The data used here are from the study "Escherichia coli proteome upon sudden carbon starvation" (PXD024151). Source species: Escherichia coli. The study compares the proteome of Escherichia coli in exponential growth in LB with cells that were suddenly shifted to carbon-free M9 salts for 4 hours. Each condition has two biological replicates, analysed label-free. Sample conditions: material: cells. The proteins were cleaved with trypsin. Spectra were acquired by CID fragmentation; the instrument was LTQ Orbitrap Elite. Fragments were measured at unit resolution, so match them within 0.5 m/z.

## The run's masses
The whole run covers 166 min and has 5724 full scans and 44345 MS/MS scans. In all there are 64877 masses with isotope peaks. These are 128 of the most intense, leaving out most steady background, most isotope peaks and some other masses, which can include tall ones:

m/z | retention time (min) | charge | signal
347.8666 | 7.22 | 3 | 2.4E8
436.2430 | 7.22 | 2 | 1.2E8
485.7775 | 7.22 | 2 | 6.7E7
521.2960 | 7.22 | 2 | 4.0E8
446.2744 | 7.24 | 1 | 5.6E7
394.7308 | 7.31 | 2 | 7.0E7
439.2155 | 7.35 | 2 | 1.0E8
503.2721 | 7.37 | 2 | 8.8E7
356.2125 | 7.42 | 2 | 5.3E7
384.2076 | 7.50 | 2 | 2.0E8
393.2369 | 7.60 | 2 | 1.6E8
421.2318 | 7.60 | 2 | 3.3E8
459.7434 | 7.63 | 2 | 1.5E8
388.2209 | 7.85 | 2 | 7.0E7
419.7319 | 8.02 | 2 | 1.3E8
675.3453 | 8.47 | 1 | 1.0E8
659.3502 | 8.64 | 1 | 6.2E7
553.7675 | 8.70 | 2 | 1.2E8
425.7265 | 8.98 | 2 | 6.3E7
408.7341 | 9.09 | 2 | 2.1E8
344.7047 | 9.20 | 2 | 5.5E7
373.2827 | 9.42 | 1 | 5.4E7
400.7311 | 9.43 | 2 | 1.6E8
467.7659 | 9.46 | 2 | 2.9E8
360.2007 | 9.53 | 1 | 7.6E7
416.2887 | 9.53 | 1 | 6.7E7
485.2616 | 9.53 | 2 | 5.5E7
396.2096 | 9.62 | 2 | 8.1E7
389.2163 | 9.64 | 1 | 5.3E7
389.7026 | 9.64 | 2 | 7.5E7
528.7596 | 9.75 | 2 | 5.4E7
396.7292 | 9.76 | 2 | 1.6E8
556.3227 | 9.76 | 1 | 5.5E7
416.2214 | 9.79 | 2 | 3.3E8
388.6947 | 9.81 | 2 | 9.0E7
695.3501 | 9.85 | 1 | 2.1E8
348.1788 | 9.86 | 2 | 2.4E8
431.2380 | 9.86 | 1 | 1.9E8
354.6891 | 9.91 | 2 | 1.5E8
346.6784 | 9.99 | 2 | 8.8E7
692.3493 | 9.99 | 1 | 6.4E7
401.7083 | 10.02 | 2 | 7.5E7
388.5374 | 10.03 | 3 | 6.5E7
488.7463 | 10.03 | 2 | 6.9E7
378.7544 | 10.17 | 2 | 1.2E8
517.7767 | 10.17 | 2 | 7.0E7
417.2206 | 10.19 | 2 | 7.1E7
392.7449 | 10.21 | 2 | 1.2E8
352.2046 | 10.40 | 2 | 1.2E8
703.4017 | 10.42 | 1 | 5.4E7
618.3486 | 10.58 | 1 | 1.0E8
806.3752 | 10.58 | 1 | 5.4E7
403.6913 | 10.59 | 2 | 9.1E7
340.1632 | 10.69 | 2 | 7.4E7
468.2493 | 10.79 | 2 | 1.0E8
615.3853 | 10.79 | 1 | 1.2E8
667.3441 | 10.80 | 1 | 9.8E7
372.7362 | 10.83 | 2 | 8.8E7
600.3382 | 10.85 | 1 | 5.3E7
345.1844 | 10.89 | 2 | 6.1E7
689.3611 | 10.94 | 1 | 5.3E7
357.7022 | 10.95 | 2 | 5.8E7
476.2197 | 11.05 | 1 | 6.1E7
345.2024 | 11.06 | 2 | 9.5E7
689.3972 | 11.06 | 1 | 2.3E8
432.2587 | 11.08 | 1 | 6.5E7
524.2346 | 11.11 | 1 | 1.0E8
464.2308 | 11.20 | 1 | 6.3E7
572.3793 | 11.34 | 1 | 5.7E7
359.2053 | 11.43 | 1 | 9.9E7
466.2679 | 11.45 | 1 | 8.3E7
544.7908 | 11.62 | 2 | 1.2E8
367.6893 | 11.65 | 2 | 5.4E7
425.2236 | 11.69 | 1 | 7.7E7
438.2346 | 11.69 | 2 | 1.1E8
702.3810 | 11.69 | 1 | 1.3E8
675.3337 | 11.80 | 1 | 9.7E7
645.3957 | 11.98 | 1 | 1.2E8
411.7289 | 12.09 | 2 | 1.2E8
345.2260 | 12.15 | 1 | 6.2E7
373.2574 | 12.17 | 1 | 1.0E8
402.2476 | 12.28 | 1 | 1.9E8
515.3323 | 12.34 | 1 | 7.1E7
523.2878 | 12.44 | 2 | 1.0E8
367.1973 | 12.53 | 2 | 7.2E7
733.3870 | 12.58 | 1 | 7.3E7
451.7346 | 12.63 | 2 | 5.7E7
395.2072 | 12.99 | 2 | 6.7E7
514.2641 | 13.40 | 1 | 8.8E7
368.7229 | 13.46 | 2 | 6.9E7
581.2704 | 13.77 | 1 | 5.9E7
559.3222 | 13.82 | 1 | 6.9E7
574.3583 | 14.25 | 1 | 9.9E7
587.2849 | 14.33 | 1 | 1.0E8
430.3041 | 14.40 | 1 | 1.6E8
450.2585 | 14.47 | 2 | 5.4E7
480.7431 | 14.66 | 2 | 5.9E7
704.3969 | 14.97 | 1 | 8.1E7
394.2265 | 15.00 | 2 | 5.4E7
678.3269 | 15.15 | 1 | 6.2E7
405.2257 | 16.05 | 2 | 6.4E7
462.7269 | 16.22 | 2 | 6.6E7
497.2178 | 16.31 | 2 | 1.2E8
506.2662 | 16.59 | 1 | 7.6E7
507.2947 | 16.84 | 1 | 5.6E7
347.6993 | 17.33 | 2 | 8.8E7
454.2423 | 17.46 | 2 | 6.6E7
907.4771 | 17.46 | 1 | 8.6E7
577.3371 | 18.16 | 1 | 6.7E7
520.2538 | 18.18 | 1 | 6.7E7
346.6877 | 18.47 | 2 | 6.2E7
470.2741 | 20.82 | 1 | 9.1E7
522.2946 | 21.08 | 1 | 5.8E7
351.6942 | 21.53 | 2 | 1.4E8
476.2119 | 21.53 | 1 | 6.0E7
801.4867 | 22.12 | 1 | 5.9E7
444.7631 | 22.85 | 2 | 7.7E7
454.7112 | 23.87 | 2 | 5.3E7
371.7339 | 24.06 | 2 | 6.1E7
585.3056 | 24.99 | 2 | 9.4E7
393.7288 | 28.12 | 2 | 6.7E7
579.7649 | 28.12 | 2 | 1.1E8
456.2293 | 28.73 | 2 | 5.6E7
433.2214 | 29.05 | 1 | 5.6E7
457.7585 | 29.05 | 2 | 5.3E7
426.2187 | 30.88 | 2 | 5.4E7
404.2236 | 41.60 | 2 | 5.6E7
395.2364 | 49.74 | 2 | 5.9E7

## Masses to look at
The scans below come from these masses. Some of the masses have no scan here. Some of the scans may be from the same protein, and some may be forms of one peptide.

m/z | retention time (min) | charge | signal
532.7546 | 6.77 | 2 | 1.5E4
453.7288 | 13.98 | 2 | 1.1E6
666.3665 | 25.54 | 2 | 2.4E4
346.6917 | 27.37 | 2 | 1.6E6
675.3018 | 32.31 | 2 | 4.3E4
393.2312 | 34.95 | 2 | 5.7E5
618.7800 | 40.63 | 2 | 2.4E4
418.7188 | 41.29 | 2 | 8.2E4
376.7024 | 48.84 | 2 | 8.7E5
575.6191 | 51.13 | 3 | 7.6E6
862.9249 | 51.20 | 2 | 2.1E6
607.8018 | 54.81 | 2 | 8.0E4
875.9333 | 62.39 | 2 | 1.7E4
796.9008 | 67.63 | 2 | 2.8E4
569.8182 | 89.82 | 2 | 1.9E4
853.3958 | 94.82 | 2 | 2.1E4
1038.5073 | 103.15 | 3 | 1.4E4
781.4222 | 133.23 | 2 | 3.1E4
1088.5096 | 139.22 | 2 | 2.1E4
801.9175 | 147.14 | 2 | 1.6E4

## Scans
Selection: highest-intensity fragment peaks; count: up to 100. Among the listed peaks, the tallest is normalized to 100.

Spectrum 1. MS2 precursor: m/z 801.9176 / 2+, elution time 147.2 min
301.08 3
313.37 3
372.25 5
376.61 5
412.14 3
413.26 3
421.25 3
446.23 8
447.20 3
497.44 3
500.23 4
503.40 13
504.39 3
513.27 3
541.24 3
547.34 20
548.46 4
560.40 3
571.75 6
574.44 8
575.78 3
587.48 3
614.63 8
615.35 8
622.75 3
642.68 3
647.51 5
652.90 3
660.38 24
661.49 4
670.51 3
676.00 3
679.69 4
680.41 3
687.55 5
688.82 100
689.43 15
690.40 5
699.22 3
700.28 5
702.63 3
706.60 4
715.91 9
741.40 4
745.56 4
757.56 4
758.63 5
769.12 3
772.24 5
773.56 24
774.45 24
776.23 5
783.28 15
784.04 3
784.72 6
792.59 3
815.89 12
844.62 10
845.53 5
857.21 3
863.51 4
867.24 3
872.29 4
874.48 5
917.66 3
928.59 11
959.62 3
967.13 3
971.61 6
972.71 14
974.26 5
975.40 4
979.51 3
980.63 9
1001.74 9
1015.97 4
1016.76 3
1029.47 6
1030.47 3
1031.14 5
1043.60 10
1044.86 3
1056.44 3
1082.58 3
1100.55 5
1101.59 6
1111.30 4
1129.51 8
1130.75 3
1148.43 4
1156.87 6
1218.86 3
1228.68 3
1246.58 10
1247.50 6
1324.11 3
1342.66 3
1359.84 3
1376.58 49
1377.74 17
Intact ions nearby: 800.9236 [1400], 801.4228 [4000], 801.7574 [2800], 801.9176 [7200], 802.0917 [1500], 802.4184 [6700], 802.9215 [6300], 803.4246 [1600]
Annotated peaks:
y12 2+	688.82
y12	1376.58
y12 isotope	1377.74
y4	503.40
y9	1001.74
b9	1029.47
b10	1100.55
y6	687.55
b12	1342.66
y4 isotope	504.39
b10-H2O	1082.58
b9 isotope	1030.47
ID: [Delta:H(2)C(2)]-TVPMFNEALAELNK
Match probability: 85%
Also possible: something unlisted [15%]

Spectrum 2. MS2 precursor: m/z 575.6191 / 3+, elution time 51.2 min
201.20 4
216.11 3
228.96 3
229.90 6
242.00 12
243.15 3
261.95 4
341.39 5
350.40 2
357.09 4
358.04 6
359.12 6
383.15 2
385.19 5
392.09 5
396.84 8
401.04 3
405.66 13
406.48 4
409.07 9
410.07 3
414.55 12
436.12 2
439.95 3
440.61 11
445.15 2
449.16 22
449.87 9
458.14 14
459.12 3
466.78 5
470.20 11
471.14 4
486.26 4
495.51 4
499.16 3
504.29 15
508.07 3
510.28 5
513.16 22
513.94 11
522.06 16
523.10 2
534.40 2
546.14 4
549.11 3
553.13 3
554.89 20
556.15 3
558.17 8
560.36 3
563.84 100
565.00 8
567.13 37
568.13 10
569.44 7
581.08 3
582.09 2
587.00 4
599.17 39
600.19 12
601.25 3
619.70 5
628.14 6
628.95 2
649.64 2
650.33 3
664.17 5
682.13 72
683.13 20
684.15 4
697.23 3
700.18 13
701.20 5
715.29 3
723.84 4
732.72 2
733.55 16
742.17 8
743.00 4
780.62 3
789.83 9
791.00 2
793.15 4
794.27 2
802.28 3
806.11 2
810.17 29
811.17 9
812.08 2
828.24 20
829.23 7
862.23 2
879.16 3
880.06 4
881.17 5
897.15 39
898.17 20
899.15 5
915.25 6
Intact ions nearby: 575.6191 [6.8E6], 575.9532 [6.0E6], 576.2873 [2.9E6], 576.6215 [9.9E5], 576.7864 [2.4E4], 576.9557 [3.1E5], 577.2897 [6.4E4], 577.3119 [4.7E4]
Annotated peaks:
y10 2+	563.84
y6	682.13
y8	897.15
b5	599.17
y5	567.13
y7	810.17
y9 2+ or b9-H2O 2+	513.16
y8 2+ or b8-H2O 2+	449.16
y8 isotope	898.17
b7	828.24
y6 isotope	683.13
b9 2+	522.06
y9-H2O 2+	504.29
b8 2+	458.14
b6	700.18
y7 2+ or b7-H2O 2+	405.66
b5 isotope	600.19
b2	242.00
b7 2+	414.55
b4	470.20
y5 isotope	568.13
y3	409.07
y7 isotope	811.17
b14 2+	789.83
y13 2+	742.17
b7 isotope	829.23
b8	915.25
y11 2+	628.14
b6 isotope	701.20
y6-H2O	664.17
b4 isotope	471.14
y2	261.95
b3	357.09
y3 isotope	410.07
y5-H2O	549.11
ID: LKDLETQSQDGTFDK
Match probability: 99%

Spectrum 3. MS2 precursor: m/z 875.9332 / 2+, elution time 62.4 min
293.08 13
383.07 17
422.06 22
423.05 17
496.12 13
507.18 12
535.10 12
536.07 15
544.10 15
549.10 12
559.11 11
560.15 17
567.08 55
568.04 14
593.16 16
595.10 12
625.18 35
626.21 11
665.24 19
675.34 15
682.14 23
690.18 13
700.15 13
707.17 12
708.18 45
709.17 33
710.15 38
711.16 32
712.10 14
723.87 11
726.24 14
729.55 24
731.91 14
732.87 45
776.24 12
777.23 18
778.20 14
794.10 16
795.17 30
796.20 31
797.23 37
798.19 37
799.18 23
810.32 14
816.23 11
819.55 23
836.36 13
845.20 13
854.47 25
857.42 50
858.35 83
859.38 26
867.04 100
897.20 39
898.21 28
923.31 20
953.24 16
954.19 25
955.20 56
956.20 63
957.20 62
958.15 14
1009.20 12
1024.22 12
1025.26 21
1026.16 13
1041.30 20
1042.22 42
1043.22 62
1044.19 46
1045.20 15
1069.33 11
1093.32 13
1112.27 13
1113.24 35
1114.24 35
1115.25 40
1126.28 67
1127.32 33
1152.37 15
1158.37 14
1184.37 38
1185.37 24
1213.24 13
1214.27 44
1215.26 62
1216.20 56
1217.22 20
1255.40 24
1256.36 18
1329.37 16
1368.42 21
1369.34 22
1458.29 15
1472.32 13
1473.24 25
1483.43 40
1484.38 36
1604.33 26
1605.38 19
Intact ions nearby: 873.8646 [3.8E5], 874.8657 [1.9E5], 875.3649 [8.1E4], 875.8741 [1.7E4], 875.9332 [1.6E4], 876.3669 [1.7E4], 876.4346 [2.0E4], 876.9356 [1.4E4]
Relative to scan 2, this peptide measures about 26.02 Da heavier. The peaks in common include that scan's y5, y6, y7 and y8. Moved by the same mass: scan 2's b3 to 383.07, b4 to 496.12, b5 to 625.18, b6 to 726.24.
Annotated peaks:
p-H2O 2+	867.04
y10	1126.28
y5	567.08
b6-H2O	708.18
y13	1483.43
y8	897.20
b10	1184.37
y13 isotope	1484.38
b5	625.18
y10 isotope	1127.32
y8 isotope	898.21
b10 isotope	1185.37
y11	1255.40
y6	682.14
y12 isotope	1369.34
y12	1368.42
y9	1025.26
b8-H2O	923.31
y11 isotope	1256.36
b3	383.07
y5 isotope	568.04
b6	726.24
y7	810.32
b4	496.12
b7-H2O	836.36
y9 isotope	1026.16
y5-H2O	549.10
b5 isotope	626.21
b9	1069.33
ID: [Delta:H(2)C(2)]-LKDLETQSQDGTFDK
Match probability: 75%
Also possible: something unlisted [25%]

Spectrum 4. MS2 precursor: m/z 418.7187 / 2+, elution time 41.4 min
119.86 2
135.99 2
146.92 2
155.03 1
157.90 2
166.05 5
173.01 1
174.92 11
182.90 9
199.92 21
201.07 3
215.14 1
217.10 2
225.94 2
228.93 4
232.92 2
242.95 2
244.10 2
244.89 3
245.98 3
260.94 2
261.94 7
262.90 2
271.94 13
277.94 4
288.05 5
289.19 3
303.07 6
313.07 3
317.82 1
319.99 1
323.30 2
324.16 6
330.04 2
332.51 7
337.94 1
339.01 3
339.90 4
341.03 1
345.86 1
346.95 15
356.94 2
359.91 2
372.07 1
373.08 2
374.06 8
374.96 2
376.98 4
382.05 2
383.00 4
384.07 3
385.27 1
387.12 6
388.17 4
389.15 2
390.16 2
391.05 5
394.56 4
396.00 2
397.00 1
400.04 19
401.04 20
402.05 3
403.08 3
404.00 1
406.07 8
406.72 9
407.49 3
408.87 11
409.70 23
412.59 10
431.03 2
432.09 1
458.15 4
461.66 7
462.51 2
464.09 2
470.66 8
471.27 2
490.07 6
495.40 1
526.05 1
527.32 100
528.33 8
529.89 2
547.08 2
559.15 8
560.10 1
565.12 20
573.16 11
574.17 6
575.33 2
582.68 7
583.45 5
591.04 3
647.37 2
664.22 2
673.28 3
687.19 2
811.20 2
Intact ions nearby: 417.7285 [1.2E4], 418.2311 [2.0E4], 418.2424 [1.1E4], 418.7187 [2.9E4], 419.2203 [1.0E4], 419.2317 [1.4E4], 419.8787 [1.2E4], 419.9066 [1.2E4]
Annotated peaks:
p-H2O 2+	409.70
y5	565.12
b4-H2O or y4-NH3	401.04
y4-H2O	400.04
y3	346.95
b3	271.94
b6-H2O	573.16
y1	174.92
b5	490.07
b6-H2O isotope	574.17
y2-NH3	228.93
y2	245.98
b6	591.04
immonium F	119.86
a3	244.10
y6	664.22
y1-NH3	157.90
y5-H2O	547.08
ID: GDVFATAR
Match probability: 98%

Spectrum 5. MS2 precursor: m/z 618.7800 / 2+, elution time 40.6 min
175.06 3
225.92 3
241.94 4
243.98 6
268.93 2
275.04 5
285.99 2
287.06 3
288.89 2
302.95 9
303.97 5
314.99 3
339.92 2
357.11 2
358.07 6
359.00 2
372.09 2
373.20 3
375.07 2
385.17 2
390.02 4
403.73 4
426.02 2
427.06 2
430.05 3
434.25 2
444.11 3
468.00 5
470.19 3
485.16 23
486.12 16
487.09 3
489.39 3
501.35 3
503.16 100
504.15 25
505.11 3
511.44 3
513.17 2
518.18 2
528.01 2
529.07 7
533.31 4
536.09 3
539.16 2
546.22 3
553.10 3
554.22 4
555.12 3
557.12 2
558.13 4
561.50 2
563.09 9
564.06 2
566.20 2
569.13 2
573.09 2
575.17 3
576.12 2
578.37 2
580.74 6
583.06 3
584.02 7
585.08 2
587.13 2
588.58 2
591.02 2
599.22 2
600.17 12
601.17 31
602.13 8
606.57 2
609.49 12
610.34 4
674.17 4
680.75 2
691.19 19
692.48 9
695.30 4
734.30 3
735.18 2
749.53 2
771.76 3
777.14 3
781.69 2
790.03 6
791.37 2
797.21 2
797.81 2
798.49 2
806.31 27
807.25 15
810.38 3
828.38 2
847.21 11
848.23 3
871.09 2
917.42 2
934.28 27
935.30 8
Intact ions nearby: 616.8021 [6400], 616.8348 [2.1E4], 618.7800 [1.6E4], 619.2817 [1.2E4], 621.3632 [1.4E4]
Annotated peaks:
y8	934.28
y5	691.19
p-H2O 2+	609.49
y7	847.21
b3	302.95
y4	563.09
y8 isotope	935.30
b6-NH3	529.07
y2	303.97
a3	275.04
b4	390.02
y7 isotope	848.23
y1	175.06
b5-NH3	430.05
y4 isotope	564.06
ID: NGMSGVQC[Carbamidomethyl]VER
Match probability: 99%

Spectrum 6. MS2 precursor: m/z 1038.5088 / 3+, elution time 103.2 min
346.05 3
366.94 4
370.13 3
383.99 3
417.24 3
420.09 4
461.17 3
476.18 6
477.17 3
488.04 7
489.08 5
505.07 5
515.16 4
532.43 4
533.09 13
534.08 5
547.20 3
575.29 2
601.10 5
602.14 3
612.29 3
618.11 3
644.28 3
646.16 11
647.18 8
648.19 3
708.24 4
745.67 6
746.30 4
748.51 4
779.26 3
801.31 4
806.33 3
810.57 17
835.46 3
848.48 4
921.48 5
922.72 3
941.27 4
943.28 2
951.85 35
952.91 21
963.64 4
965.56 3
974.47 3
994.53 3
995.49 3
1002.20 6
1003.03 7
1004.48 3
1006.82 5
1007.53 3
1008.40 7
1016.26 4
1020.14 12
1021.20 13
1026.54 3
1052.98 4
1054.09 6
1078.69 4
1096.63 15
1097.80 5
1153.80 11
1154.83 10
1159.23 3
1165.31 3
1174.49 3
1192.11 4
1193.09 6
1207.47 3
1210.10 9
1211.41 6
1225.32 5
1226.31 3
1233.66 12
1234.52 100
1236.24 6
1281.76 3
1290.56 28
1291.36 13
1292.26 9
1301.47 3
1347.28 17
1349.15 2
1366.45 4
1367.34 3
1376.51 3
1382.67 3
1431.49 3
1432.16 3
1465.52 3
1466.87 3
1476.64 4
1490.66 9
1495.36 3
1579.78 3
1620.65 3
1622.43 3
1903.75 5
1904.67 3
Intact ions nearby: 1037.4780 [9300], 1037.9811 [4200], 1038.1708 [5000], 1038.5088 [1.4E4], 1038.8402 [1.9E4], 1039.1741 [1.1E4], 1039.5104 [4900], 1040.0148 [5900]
Annotated peaks:
y23 2+	1234.52
y18 2+	951.85
y24 2+	1290.56
y15 2+	810.57
y25 2+	1347.28
y21 2+	1096.63
b6	533.09
b7	646.16
y22 2+	1153.80
y14	1490.66
b10	1008.40
b6 isotope	534.08
b5	420.09
b6-H2O	515.16
y20 2+	1052.98
b8	806.33
y11	1207.47
y8	835.46
ID: AYGGALIC[Carbamidomethyl]DSTTPSVEPSVEDKSALNTAMK with an M+1 precursor
Match probability: 99%

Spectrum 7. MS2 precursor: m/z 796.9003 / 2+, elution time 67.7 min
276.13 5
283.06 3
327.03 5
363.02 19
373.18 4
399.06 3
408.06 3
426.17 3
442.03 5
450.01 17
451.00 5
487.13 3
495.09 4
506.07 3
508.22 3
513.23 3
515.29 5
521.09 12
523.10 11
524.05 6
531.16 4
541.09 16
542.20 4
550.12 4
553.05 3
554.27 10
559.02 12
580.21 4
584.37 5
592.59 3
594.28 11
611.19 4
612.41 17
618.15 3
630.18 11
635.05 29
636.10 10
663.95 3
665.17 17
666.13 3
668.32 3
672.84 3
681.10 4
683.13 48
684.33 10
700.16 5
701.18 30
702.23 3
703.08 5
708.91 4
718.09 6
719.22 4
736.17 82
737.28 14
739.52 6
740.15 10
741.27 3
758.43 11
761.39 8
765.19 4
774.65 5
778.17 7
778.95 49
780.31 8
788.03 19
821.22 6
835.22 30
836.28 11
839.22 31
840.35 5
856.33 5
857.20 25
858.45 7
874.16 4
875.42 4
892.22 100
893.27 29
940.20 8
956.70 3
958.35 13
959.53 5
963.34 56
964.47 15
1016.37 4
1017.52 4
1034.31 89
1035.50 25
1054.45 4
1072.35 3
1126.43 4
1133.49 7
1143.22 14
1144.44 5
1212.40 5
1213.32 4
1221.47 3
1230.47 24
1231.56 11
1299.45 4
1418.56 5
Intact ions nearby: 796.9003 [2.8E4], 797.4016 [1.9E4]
Annotated peaks:
y9	892.22
y11	1034.31
y7	736.17
y10	963.34
b8-H2O	683.13
b10-H2O	839.22
y8	835.22
b8	701.18
y9 isotope	893.27
y6	635.05
b10	857.20
y11 isotope	1035.50
b14	1230.47
y3	363.02
p-H2O 2+	788.03
y4	450.01
b6-H2O	541.09
y10 isotope	964.47
y7 isotope	737.28
b11	958.35
y5	521.09
b6	559.02
b14 isotope	1231.56
y8 isotope	836.28
b7	630.18
b9-H2O	740.15
y6 isotope	636.10
b8-H2O isotope	684.33
b11-H2O	940.20
y12	1133.49
y4 isotope	451.00
b14-H2O	1212.40
b10-H2O isotope	840.35
b16	1418.56
b5-H2O	442.03
b11 isotope	959.53
y9-H2O	874.16
b13-NH3	1126.43
a6	531.16
b15-H2O	1299.45
b6-H2O isotope	542.20
y11-H2O	1016.37
b8 isotope	702.23
b12	1072.35
y6-NH3	618.15
b9-H2O isotope	741.27
ID: GTVDSVAAGVTNASSTR
Match probability: 99%

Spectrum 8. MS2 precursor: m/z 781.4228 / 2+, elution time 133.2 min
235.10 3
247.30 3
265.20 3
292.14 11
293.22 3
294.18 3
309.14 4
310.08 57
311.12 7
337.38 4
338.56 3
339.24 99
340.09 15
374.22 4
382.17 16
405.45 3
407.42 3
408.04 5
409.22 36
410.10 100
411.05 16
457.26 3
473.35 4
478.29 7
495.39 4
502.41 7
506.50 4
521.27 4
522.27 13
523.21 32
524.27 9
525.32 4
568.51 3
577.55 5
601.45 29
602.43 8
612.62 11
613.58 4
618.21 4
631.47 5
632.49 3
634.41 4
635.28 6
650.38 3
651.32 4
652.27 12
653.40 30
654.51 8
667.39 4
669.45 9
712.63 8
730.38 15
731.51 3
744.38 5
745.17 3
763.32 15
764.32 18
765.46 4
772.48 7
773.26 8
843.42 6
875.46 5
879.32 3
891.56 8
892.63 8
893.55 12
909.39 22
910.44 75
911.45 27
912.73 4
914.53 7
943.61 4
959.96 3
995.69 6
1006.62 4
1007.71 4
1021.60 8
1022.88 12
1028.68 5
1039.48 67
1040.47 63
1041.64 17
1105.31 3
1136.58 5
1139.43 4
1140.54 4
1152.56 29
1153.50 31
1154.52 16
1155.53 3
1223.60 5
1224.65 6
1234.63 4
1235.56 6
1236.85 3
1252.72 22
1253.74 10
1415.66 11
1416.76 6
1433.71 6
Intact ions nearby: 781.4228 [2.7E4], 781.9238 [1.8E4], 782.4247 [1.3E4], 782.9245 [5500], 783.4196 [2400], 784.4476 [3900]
Annotated peaks:
b4	410.10
b3	339.24
y7	910.44
y8	1039.48
y2	310.08
y3	409.22
b5	523.21
b10	1153.50
y5	653.40
y9	1152.56
y7 isotope	911.45
b8	909.39
b11	1252.72
y6-H2O	764.32
b4 isotope	411.05
a4	382.17
b10 isotope	1154.52
b7-NH3	763.32
y4	522.27
b6	652.27
y2-H2O	292.14
b12	1415.66
y10 2+	612.62
b11 isotope	1253.74
y11 2+	669.45
b5 isotope	524.27
y5 isotope	654.51
b12 isotope	1416.76
b11-NH3	1235.56
y12-NH3	1433.71
a11	1224.65
b10-NH3	1136.58
y10	1223.60
b11-H2O	1234.63
y6-H2O isotope	765.46
ID: [Gln->pyro-Glu]-QLNALEKEMIVYK
Match probability: 99%

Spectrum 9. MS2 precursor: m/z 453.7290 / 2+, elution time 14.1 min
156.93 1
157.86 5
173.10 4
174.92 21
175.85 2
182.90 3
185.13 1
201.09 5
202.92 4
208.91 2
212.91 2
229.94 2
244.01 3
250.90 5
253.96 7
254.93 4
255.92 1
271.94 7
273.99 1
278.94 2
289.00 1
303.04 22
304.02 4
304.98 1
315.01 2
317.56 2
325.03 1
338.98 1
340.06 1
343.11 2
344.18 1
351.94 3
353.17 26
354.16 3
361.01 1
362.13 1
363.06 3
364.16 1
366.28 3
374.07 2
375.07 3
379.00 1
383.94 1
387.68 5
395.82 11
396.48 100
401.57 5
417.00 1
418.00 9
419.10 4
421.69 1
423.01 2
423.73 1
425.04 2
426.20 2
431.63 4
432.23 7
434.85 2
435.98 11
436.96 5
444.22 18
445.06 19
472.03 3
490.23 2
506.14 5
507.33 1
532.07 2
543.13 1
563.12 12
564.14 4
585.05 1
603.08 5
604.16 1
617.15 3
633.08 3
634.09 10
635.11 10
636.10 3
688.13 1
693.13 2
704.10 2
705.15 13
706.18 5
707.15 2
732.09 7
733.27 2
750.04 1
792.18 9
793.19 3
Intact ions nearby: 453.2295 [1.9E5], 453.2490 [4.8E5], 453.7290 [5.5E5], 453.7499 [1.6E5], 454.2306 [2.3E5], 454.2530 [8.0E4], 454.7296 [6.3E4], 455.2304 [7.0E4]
Annotated peaks:
y6 2+	396.48
y1	174.92
y5	635.11
b6	732.09
b2	271.94
b2-H2O	253.96
y4	506.14
y3	375.07
a2	244.01
y5 isotope	636.10
y5-H2O	617.15
b5	633.08
b6 isotope	733.27
y4 isotope	507.33
ID: DREMTVR
Match probability: 99%

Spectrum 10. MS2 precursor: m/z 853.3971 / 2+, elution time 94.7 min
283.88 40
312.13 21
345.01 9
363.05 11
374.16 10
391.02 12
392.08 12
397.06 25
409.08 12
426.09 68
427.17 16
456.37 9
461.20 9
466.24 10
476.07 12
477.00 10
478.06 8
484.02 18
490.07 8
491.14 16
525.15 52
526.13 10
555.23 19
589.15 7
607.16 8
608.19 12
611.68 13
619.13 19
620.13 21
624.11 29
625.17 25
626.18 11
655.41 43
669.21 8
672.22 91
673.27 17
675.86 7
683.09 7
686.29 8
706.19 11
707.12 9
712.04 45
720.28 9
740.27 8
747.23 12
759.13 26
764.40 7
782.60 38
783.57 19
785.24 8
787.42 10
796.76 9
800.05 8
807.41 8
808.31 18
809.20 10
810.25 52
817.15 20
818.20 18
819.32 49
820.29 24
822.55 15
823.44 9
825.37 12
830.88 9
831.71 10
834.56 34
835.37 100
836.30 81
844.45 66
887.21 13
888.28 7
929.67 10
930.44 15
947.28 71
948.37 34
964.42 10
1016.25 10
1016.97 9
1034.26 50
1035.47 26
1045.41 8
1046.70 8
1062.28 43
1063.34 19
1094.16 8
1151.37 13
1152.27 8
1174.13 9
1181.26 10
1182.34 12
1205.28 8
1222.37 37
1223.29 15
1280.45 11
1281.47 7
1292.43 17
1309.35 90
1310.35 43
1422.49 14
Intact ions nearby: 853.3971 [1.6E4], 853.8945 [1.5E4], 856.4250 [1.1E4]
Annotated peaks:
y5	672.22
y10	1309.35
y7	947.28
y3	426.09
p-H2O 2+	844.45
y4	525.15
b9	1034.26
y6	819.32
y11 2+	712.04
y10 isotope	1310.35
y10 2+	655.41
y8	1062.28
b3	283.88
y13 2+	782.60
y9	1222.37
y7 isotope	948.37
b7	759.13
b4	397.06
y6 isotope	820.29
y2	312.13
y8 isotope	1063.34
b5	484.02
y5 isotope	673.27
y10-NH3	1292.43
y3 isotope	427.17
y9 isotope	1223.29
y11	1422.49
b8	887.21
y9 2+	611.68
y12 2+	747.23
y3-NH3	409.08
b11	1280.45
y4 isotope	526.13
b9-H2O	1016.25
b10	1181.26
y8-NH3	1045.41
y9-NH3	1205.28
b11 isotope	1281.47
b8 isotope	888.28
ID: [Delta:H(2)C(2)]-DAALSC[Carbamidomethyl]DQFFVNHR
Match probability: 85%
Also possible: something unlisted [15%]

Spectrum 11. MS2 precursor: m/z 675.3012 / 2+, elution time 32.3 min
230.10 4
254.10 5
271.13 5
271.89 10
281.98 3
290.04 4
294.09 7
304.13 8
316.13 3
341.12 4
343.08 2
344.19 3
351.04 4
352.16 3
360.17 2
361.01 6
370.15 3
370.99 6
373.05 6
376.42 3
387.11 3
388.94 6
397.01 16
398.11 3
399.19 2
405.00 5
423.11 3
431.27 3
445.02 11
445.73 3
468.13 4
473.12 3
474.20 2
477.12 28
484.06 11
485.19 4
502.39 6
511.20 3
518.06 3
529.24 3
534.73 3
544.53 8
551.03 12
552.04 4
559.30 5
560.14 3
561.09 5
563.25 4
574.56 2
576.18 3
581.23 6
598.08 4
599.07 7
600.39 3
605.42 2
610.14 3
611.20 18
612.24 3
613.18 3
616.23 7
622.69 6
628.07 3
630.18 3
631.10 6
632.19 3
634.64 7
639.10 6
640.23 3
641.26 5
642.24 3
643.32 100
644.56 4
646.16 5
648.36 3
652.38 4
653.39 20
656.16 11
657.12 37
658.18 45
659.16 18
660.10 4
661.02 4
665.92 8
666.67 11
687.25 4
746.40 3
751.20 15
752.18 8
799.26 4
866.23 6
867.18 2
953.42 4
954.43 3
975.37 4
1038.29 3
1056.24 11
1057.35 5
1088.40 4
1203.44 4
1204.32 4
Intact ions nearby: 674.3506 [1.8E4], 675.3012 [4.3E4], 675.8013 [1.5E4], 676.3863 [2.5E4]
Annotated peaks:
y8 2+	477.12
b4	397.01
y6	751.20
y4	551.03
b10	1056.24
b5	484.06
p-H2O 2+	665.92
y6 isotope	752.18
b6	599.07
y2	294.09
y7	866.23
y3-H2O	405.00
b10 isotope	1057.35
a3	254.10
y4 isotope	552.04
b8	799.26
b11	1203.44
b5 isotope	485.19
y3	423.11
b4 isotope	398.11
b3	281.98
b10-H2O	1038.29
y7 isotope	867.18
ID: [Gln->pyro-Glu]-QGLDSDAEKEM[Oxidation]K
Match probability: 99%

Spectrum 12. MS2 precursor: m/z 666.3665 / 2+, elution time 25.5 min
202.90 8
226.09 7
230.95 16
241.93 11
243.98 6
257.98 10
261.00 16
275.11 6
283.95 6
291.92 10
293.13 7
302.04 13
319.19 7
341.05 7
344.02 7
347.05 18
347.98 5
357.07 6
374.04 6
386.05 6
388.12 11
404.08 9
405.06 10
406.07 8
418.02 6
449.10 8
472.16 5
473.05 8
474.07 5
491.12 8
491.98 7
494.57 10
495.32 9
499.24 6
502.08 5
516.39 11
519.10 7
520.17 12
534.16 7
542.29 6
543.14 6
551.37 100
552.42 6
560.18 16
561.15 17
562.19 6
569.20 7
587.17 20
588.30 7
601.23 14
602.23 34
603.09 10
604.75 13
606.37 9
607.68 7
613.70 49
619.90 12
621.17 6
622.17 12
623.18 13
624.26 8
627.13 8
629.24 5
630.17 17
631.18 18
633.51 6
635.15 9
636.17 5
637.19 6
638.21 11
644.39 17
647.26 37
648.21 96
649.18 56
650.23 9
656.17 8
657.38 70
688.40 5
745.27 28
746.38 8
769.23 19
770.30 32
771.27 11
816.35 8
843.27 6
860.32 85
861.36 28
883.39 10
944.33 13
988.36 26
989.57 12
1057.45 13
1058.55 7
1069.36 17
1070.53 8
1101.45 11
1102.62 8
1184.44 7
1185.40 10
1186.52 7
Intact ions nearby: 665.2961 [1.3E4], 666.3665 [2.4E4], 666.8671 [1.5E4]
Annotated peaks:
y9 2+	551.37
y7	860.32
p-H2O 2+	657.38
y7 isotope	861.36
y6	745.27
y8	988.36
b5	587.17
y5	644.39
b2	230.95
b8	944.33
b9	1057.45
y3	388.12
y9	1101.45
b10	1185.40
y2-NH3	257.98
y6 isotope	746.38
y5-NH3	627.13
a2	202.90
b7	816.35
y9 isotope	1102.62
b5-H2O	569.20
b9 isotope	1058.55
b3	344.02
b5 isotope	588.30
b10 isotope	1186.52
y2	275.11
y4-NH3	499.24
y7-NH3	843.27
b4	472.16
ID: TELKDTQQLQK
Match probability: 99%

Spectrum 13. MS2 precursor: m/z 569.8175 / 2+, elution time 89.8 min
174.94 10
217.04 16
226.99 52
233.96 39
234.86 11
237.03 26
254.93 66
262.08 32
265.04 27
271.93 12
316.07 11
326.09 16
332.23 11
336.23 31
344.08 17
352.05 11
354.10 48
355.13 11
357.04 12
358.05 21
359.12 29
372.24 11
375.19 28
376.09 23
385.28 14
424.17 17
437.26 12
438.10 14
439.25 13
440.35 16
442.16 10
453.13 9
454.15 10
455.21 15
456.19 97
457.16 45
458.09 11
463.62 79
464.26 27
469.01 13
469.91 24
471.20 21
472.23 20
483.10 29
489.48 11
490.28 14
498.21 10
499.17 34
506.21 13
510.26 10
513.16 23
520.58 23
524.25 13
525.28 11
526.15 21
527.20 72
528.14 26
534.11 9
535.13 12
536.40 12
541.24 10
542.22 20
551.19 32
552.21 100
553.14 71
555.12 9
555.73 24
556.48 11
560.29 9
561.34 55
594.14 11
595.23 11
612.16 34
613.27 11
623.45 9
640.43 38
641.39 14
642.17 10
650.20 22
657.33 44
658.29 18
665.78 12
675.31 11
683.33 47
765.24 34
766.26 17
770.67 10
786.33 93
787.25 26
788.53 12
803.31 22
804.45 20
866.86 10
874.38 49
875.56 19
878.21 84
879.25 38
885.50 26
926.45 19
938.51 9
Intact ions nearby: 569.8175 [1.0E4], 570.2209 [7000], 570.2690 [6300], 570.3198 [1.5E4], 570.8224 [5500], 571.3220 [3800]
Annotated peaks:
y4	456.19
y5	527.20
y8	874.38
b6	683.33
y6	640.43
b4	499.17
b5	612.16
b3	336.23
y3	359.12
b2	265.04
a2	237.03
y5 isotope	528.14
y7	803.31
a4	471.20
y8 isotope	875.56
y6 isotope	641.39
b5-H2O	594.14
b5 isotope	613.27
y1	174.94
ID: TYAYLAPALR
Match probability: 99%

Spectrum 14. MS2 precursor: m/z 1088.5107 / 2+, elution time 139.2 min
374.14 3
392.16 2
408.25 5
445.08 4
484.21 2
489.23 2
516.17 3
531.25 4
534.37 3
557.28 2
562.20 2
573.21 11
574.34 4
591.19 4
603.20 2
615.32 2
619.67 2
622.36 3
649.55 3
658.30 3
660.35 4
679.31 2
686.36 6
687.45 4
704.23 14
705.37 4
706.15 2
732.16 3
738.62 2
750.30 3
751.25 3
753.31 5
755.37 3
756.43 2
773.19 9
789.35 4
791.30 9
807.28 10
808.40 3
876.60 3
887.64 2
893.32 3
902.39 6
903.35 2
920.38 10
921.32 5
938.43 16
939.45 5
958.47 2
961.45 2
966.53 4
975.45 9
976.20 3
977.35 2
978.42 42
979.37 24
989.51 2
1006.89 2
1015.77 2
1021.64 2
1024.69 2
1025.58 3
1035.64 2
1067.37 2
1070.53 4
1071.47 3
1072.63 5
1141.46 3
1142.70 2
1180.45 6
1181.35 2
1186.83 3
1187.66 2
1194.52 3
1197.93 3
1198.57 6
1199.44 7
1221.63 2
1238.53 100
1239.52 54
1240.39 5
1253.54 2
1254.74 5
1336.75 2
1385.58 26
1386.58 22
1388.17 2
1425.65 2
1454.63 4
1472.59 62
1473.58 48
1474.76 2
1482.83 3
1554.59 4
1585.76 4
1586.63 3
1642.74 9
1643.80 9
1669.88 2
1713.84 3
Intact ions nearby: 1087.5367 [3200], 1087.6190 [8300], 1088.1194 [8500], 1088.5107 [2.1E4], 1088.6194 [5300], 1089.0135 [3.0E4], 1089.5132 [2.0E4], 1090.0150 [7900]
Annotated peaks:
y10	1238.53
y12	1472.59
y10 isotope	1239.52
y12 isotope	1473.58
y8	978.42
y11	1385.58
y8 isotope	979.37
y11 isotope	1386.58
b9	938.43
b7	704.23
b6-H2O	573.21
b9-H2O	920.38
y14 isotope	1643.80
b8	791.30
b8-H2O	773.19
y14	1642.74
b7-H2O	686.36
b11	1198.57
b11-H2O	1180.45
y3	408.25
b9-H2O isotope	921.32
y6	753.31
b9 isotope	939.45
y13	1585.76
b4-H2O	445.08
b7 isotope	705.37
b14	1554.59
b6	591.19
y12-H2O	1454.63
b6-H2O isotope	574.34
y13 isotope	1586.63
y5	622.36
b3-H2O	374.14
y15	1713.84
b5-H2O	516.17
y9	1141.46
b11-H2O isotope	1181.35
y4-H2O	489.23
ID: EFDAAGISFPYPQMDVNFK
Match probability: 99%

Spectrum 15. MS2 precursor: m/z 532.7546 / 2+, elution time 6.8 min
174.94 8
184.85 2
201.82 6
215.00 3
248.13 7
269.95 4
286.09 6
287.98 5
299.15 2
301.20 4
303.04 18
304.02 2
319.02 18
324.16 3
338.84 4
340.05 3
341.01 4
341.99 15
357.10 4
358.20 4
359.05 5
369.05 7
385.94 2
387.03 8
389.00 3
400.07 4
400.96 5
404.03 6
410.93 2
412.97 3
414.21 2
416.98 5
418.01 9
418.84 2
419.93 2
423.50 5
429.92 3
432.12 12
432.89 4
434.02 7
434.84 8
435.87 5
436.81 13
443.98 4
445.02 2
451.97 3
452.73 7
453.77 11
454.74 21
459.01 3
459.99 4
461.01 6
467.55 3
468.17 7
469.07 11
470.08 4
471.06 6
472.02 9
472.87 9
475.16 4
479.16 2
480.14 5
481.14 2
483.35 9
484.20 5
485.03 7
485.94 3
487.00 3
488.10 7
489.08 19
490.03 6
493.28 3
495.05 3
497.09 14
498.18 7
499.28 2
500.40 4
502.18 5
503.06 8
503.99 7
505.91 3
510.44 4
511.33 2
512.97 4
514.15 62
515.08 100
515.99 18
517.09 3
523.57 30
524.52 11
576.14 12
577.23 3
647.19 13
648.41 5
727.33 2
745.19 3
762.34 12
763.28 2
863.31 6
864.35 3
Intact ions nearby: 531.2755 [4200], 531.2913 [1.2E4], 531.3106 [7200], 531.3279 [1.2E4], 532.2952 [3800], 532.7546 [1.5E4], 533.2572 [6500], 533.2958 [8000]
Annotated peaks:
p-H2O 2+	523.57
b5 or y4	489.08
b3 or y2	303.04
y6	647.19
y3	432.12
y7	762.34
y5 or b6	576.14
b5-NH3	472.02
b4	418.01
y1	174.94
y8	863.31
b4-NH3	400.96
b4-H2O	400.07
y8 isotope	864.35
y7 isotope	763.28
b4 isotope	418.84
b2-NH3	184.85
ID: SNTDASGEKR
Match probability: 99%

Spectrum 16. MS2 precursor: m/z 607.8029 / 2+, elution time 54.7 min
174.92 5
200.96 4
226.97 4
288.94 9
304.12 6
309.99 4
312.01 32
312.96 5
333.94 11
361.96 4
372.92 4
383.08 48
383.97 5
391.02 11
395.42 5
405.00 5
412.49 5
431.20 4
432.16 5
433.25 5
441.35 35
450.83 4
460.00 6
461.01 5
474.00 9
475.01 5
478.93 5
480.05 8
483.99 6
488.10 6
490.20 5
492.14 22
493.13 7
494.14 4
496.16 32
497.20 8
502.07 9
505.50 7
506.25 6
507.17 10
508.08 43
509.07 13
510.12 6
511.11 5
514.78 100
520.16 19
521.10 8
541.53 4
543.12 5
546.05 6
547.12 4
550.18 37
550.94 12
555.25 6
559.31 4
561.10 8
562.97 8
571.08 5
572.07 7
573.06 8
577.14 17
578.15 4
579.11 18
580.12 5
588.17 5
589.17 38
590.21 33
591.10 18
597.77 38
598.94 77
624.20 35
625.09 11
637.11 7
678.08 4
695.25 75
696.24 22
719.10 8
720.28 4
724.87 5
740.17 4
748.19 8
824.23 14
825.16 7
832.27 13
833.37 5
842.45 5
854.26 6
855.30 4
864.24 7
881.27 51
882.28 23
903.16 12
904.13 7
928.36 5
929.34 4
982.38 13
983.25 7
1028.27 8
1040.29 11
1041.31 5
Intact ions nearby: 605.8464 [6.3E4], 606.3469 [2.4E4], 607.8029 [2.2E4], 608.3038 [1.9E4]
Annotated peaks:
y9 2+	514.78
p-H2O 2+	598.94
y6	695.25
y8	881.27
y3	383.08
y10 2+	550.18
y8 2+	441.35
y5	624.20
y2	312.01
y4	496.16
y8 isotope	882.28
y6 isotope	696.24
b5	520.16
y7	824.23
b8	832.27
b9	903.16
b4	391.02
b3	333.94
y5 isotope	625.09
b10	1040.29
b5-H2O	502.07
b5 isotope	521.10
y4 isotope	497.20
b6-H2O	573.06
y9	1028.27
b7	719.10
b9 isotope	904.13
y7 isotope	825.16
y3 isotope	383.97
b10 isotope	1041.31
y1	174.92
b8 isotope	833.37
b4-H2O	372.92
b7 isotope	720.28
ID: DAFGEAQLAHR
Match probability: 99%

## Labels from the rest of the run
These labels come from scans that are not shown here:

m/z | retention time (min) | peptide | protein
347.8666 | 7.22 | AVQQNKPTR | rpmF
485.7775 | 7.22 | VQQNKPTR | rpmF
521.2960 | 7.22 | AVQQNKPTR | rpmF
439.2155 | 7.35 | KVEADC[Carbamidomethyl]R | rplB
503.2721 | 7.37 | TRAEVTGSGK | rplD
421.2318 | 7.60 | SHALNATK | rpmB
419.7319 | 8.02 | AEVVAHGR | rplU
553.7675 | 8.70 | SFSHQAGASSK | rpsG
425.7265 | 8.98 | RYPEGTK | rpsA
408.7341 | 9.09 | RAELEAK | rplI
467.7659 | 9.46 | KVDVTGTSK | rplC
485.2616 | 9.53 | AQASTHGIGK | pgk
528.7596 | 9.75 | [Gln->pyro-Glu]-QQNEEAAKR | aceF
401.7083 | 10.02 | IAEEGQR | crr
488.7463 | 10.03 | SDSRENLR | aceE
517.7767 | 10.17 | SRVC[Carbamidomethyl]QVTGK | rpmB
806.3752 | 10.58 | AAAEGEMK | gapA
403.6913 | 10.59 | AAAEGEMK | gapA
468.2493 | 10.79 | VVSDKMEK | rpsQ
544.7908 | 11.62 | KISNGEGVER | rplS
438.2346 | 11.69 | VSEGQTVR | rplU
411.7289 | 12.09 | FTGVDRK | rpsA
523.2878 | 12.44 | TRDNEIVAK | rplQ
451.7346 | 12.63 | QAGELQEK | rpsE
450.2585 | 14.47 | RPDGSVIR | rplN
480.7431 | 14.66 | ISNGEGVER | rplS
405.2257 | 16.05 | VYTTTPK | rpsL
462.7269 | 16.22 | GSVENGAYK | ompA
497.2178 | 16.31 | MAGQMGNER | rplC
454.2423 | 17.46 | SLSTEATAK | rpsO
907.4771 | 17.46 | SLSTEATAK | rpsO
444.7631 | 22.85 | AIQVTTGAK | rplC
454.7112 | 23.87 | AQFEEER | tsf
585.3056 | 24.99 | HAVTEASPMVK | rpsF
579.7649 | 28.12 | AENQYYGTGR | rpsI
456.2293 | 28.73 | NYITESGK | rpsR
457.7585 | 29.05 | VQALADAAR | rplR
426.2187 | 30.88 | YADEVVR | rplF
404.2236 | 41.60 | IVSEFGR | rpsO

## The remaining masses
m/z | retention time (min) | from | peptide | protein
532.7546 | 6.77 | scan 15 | SNTDASGEKR | agaR
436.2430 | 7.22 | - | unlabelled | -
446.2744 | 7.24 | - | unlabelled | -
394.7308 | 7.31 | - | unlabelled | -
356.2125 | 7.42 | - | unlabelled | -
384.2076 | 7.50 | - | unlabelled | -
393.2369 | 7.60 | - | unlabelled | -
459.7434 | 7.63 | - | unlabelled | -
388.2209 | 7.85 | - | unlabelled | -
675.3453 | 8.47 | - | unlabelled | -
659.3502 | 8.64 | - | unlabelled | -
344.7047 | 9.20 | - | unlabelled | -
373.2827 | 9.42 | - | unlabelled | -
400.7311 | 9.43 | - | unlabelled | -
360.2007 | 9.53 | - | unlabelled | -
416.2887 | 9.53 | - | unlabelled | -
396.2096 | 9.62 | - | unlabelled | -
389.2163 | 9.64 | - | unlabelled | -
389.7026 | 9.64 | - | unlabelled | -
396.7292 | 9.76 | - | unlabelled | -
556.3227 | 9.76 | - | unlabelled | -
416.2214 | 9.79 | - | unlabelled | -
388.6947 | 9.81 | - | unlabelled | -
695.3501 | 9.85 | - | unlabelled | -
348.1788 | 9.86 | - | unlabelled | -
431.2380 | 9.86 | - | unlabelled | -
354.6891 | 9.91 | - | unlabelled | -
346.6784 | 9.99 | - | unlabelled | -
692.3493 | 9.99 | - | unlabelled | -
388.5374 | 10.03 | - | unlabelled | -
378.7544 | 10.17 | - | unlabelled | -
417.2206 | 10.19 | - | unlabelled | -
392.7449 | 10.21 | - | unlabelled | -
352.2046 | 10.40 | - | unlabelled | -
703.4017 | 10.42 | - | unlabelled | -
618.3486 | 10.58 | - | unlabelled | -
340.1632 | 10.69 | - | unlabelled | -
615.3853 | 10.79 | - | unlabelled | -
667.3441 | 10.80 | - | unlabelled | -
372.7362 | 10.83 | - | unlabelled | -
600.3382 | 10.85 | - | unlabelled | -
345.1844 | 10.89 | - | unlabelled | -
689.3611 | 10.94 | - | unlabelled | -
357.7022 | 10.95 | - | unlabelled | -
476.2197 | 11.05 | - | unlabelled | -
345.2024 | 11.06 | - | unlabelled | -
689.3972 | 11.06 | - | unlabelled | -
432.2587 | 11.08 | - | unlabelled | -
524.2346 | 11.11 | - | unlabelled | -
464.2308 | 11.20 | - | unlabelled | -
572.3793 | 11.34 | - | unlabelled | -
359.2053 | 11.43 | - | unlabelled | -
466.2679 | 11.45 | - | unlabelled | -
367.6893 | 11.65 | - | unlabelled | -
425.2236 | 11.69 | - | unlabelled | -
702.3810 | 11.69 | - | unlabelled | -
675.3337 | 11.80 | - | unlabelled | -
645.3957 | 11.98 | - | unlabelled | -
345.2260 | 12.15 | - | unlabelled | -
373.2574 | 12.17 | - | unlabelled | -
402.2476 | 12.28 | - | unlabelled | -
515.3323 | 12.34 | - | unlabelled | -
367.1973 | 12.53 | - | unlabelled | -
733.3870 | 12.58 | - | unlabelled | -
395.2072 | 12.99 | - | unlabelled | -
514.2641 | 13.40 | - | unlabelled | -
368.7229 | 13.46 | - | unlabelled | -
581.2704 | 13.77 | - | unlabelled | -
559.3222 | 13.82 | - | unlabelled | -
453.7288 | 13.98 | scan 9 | DREMTVR | mscS
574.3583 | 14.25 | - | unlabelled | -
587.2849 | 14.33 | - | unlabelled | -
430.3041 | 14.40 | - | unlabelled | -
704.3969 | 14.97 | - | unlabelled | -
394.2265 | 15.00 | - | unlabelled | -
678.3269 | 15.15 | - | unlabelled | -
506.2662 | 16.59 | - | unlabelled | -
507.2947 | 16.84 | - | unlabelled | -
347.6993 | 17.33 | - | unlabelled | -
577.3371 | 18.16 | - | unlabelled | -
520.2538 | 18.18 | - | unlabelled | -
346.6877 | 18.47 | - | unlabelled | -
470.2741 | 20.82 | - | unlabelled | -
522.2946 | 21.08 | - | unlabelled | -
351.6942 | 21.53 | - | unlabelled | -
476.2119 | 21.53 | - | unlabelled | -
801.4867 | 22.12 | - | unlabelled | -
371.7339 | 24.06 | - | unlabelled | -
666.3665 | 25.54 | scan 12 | TELKDTQQLQK | yoaA
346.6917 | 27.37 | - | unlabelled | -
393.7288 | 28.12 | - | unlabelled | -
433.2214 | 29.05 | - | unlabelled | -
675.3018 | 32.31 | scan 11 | [Gln->pyro-Glu]-QGLDSDAEKEM[Oxidation]K | dsbC
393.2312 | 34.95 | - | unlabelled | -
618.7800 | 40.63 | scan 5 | NGMSGVQC[Carbamidomethyl]VER | inaA
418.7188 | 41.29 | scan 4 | GDVFATAR | moaC
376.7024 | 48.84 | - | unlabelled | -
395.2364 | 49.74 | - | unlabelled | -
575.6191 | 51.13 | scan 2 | LKDLETQSQDGTFDK | rpsB
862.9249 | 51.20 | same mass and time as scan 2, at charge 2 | LKDLETQSQDGTFDK | rpsB
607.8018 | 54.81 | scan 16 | DAFGEAQLAHR | menD
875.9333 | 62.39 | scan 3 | [Delta:H(2)C(2)]-LKDLETQSQDGTFDK (uncertain) | rpsB, if the peptide is right
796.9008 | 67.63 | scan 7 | GTVDSVAAGVTNASSTR | aaeA
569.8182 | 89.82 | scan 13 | TYAYLAPALR | yoaA
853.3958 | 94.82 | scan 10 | [Delta:H(2)C(2)]-DAALSC[Carbamidomethyl]DQFFVNHR | rpsB
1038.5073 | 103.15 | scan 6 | AYGGALIC[Carbamidomethyl]DSTTPSVEPSVEDKSALNTAMK with an M+1 precursor | agaR
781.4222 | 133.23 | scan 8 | [Gln->pyro-Glu]-QLNALEKEMIVYK | dsbC
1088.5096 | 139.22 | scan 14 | EFDAAGISFPYPQMDVNFK | mscS
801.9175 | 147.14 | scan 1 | [Delta:H(2)C(2)]-TVPMFNEALAELNK | rpsB

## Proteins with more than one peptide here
- Scans 1, 2 and 10: 3 peptides of Small ribosomal subunit protein uS2 (rpsB, P0A7V2). These scans cover residues 46-59, 82-95 and 114-128 of its 241 residues. Scan 3 may belong here too.
- Scans 6 and 15: 2 peptides of Putative aga operon transcriptional repressor (agaR, P0ACK4). These scans cover residues 2-11 and 64-93 of its 269 residues.
- Scans 8 and 11: 2 peptides of Thiol:disulfide interchange protein DsbC (dsbC, P0AEG7). These scans cover residues 90-102 and 146-157 of its 236 residues.
- Scans 9 and 14: 2 peptides of Small-conductance mechanosensitive channel (mscS, P0C0S2). These scans cover residues 218-224 and 260-278 of its 286 residues.
- Scans 12 and 13: 2 peptides of ATP-dependent DNA helicase YoaA (yoaA, P76257). These scans cover residues 52-61 and 260-270 of its 636 residues.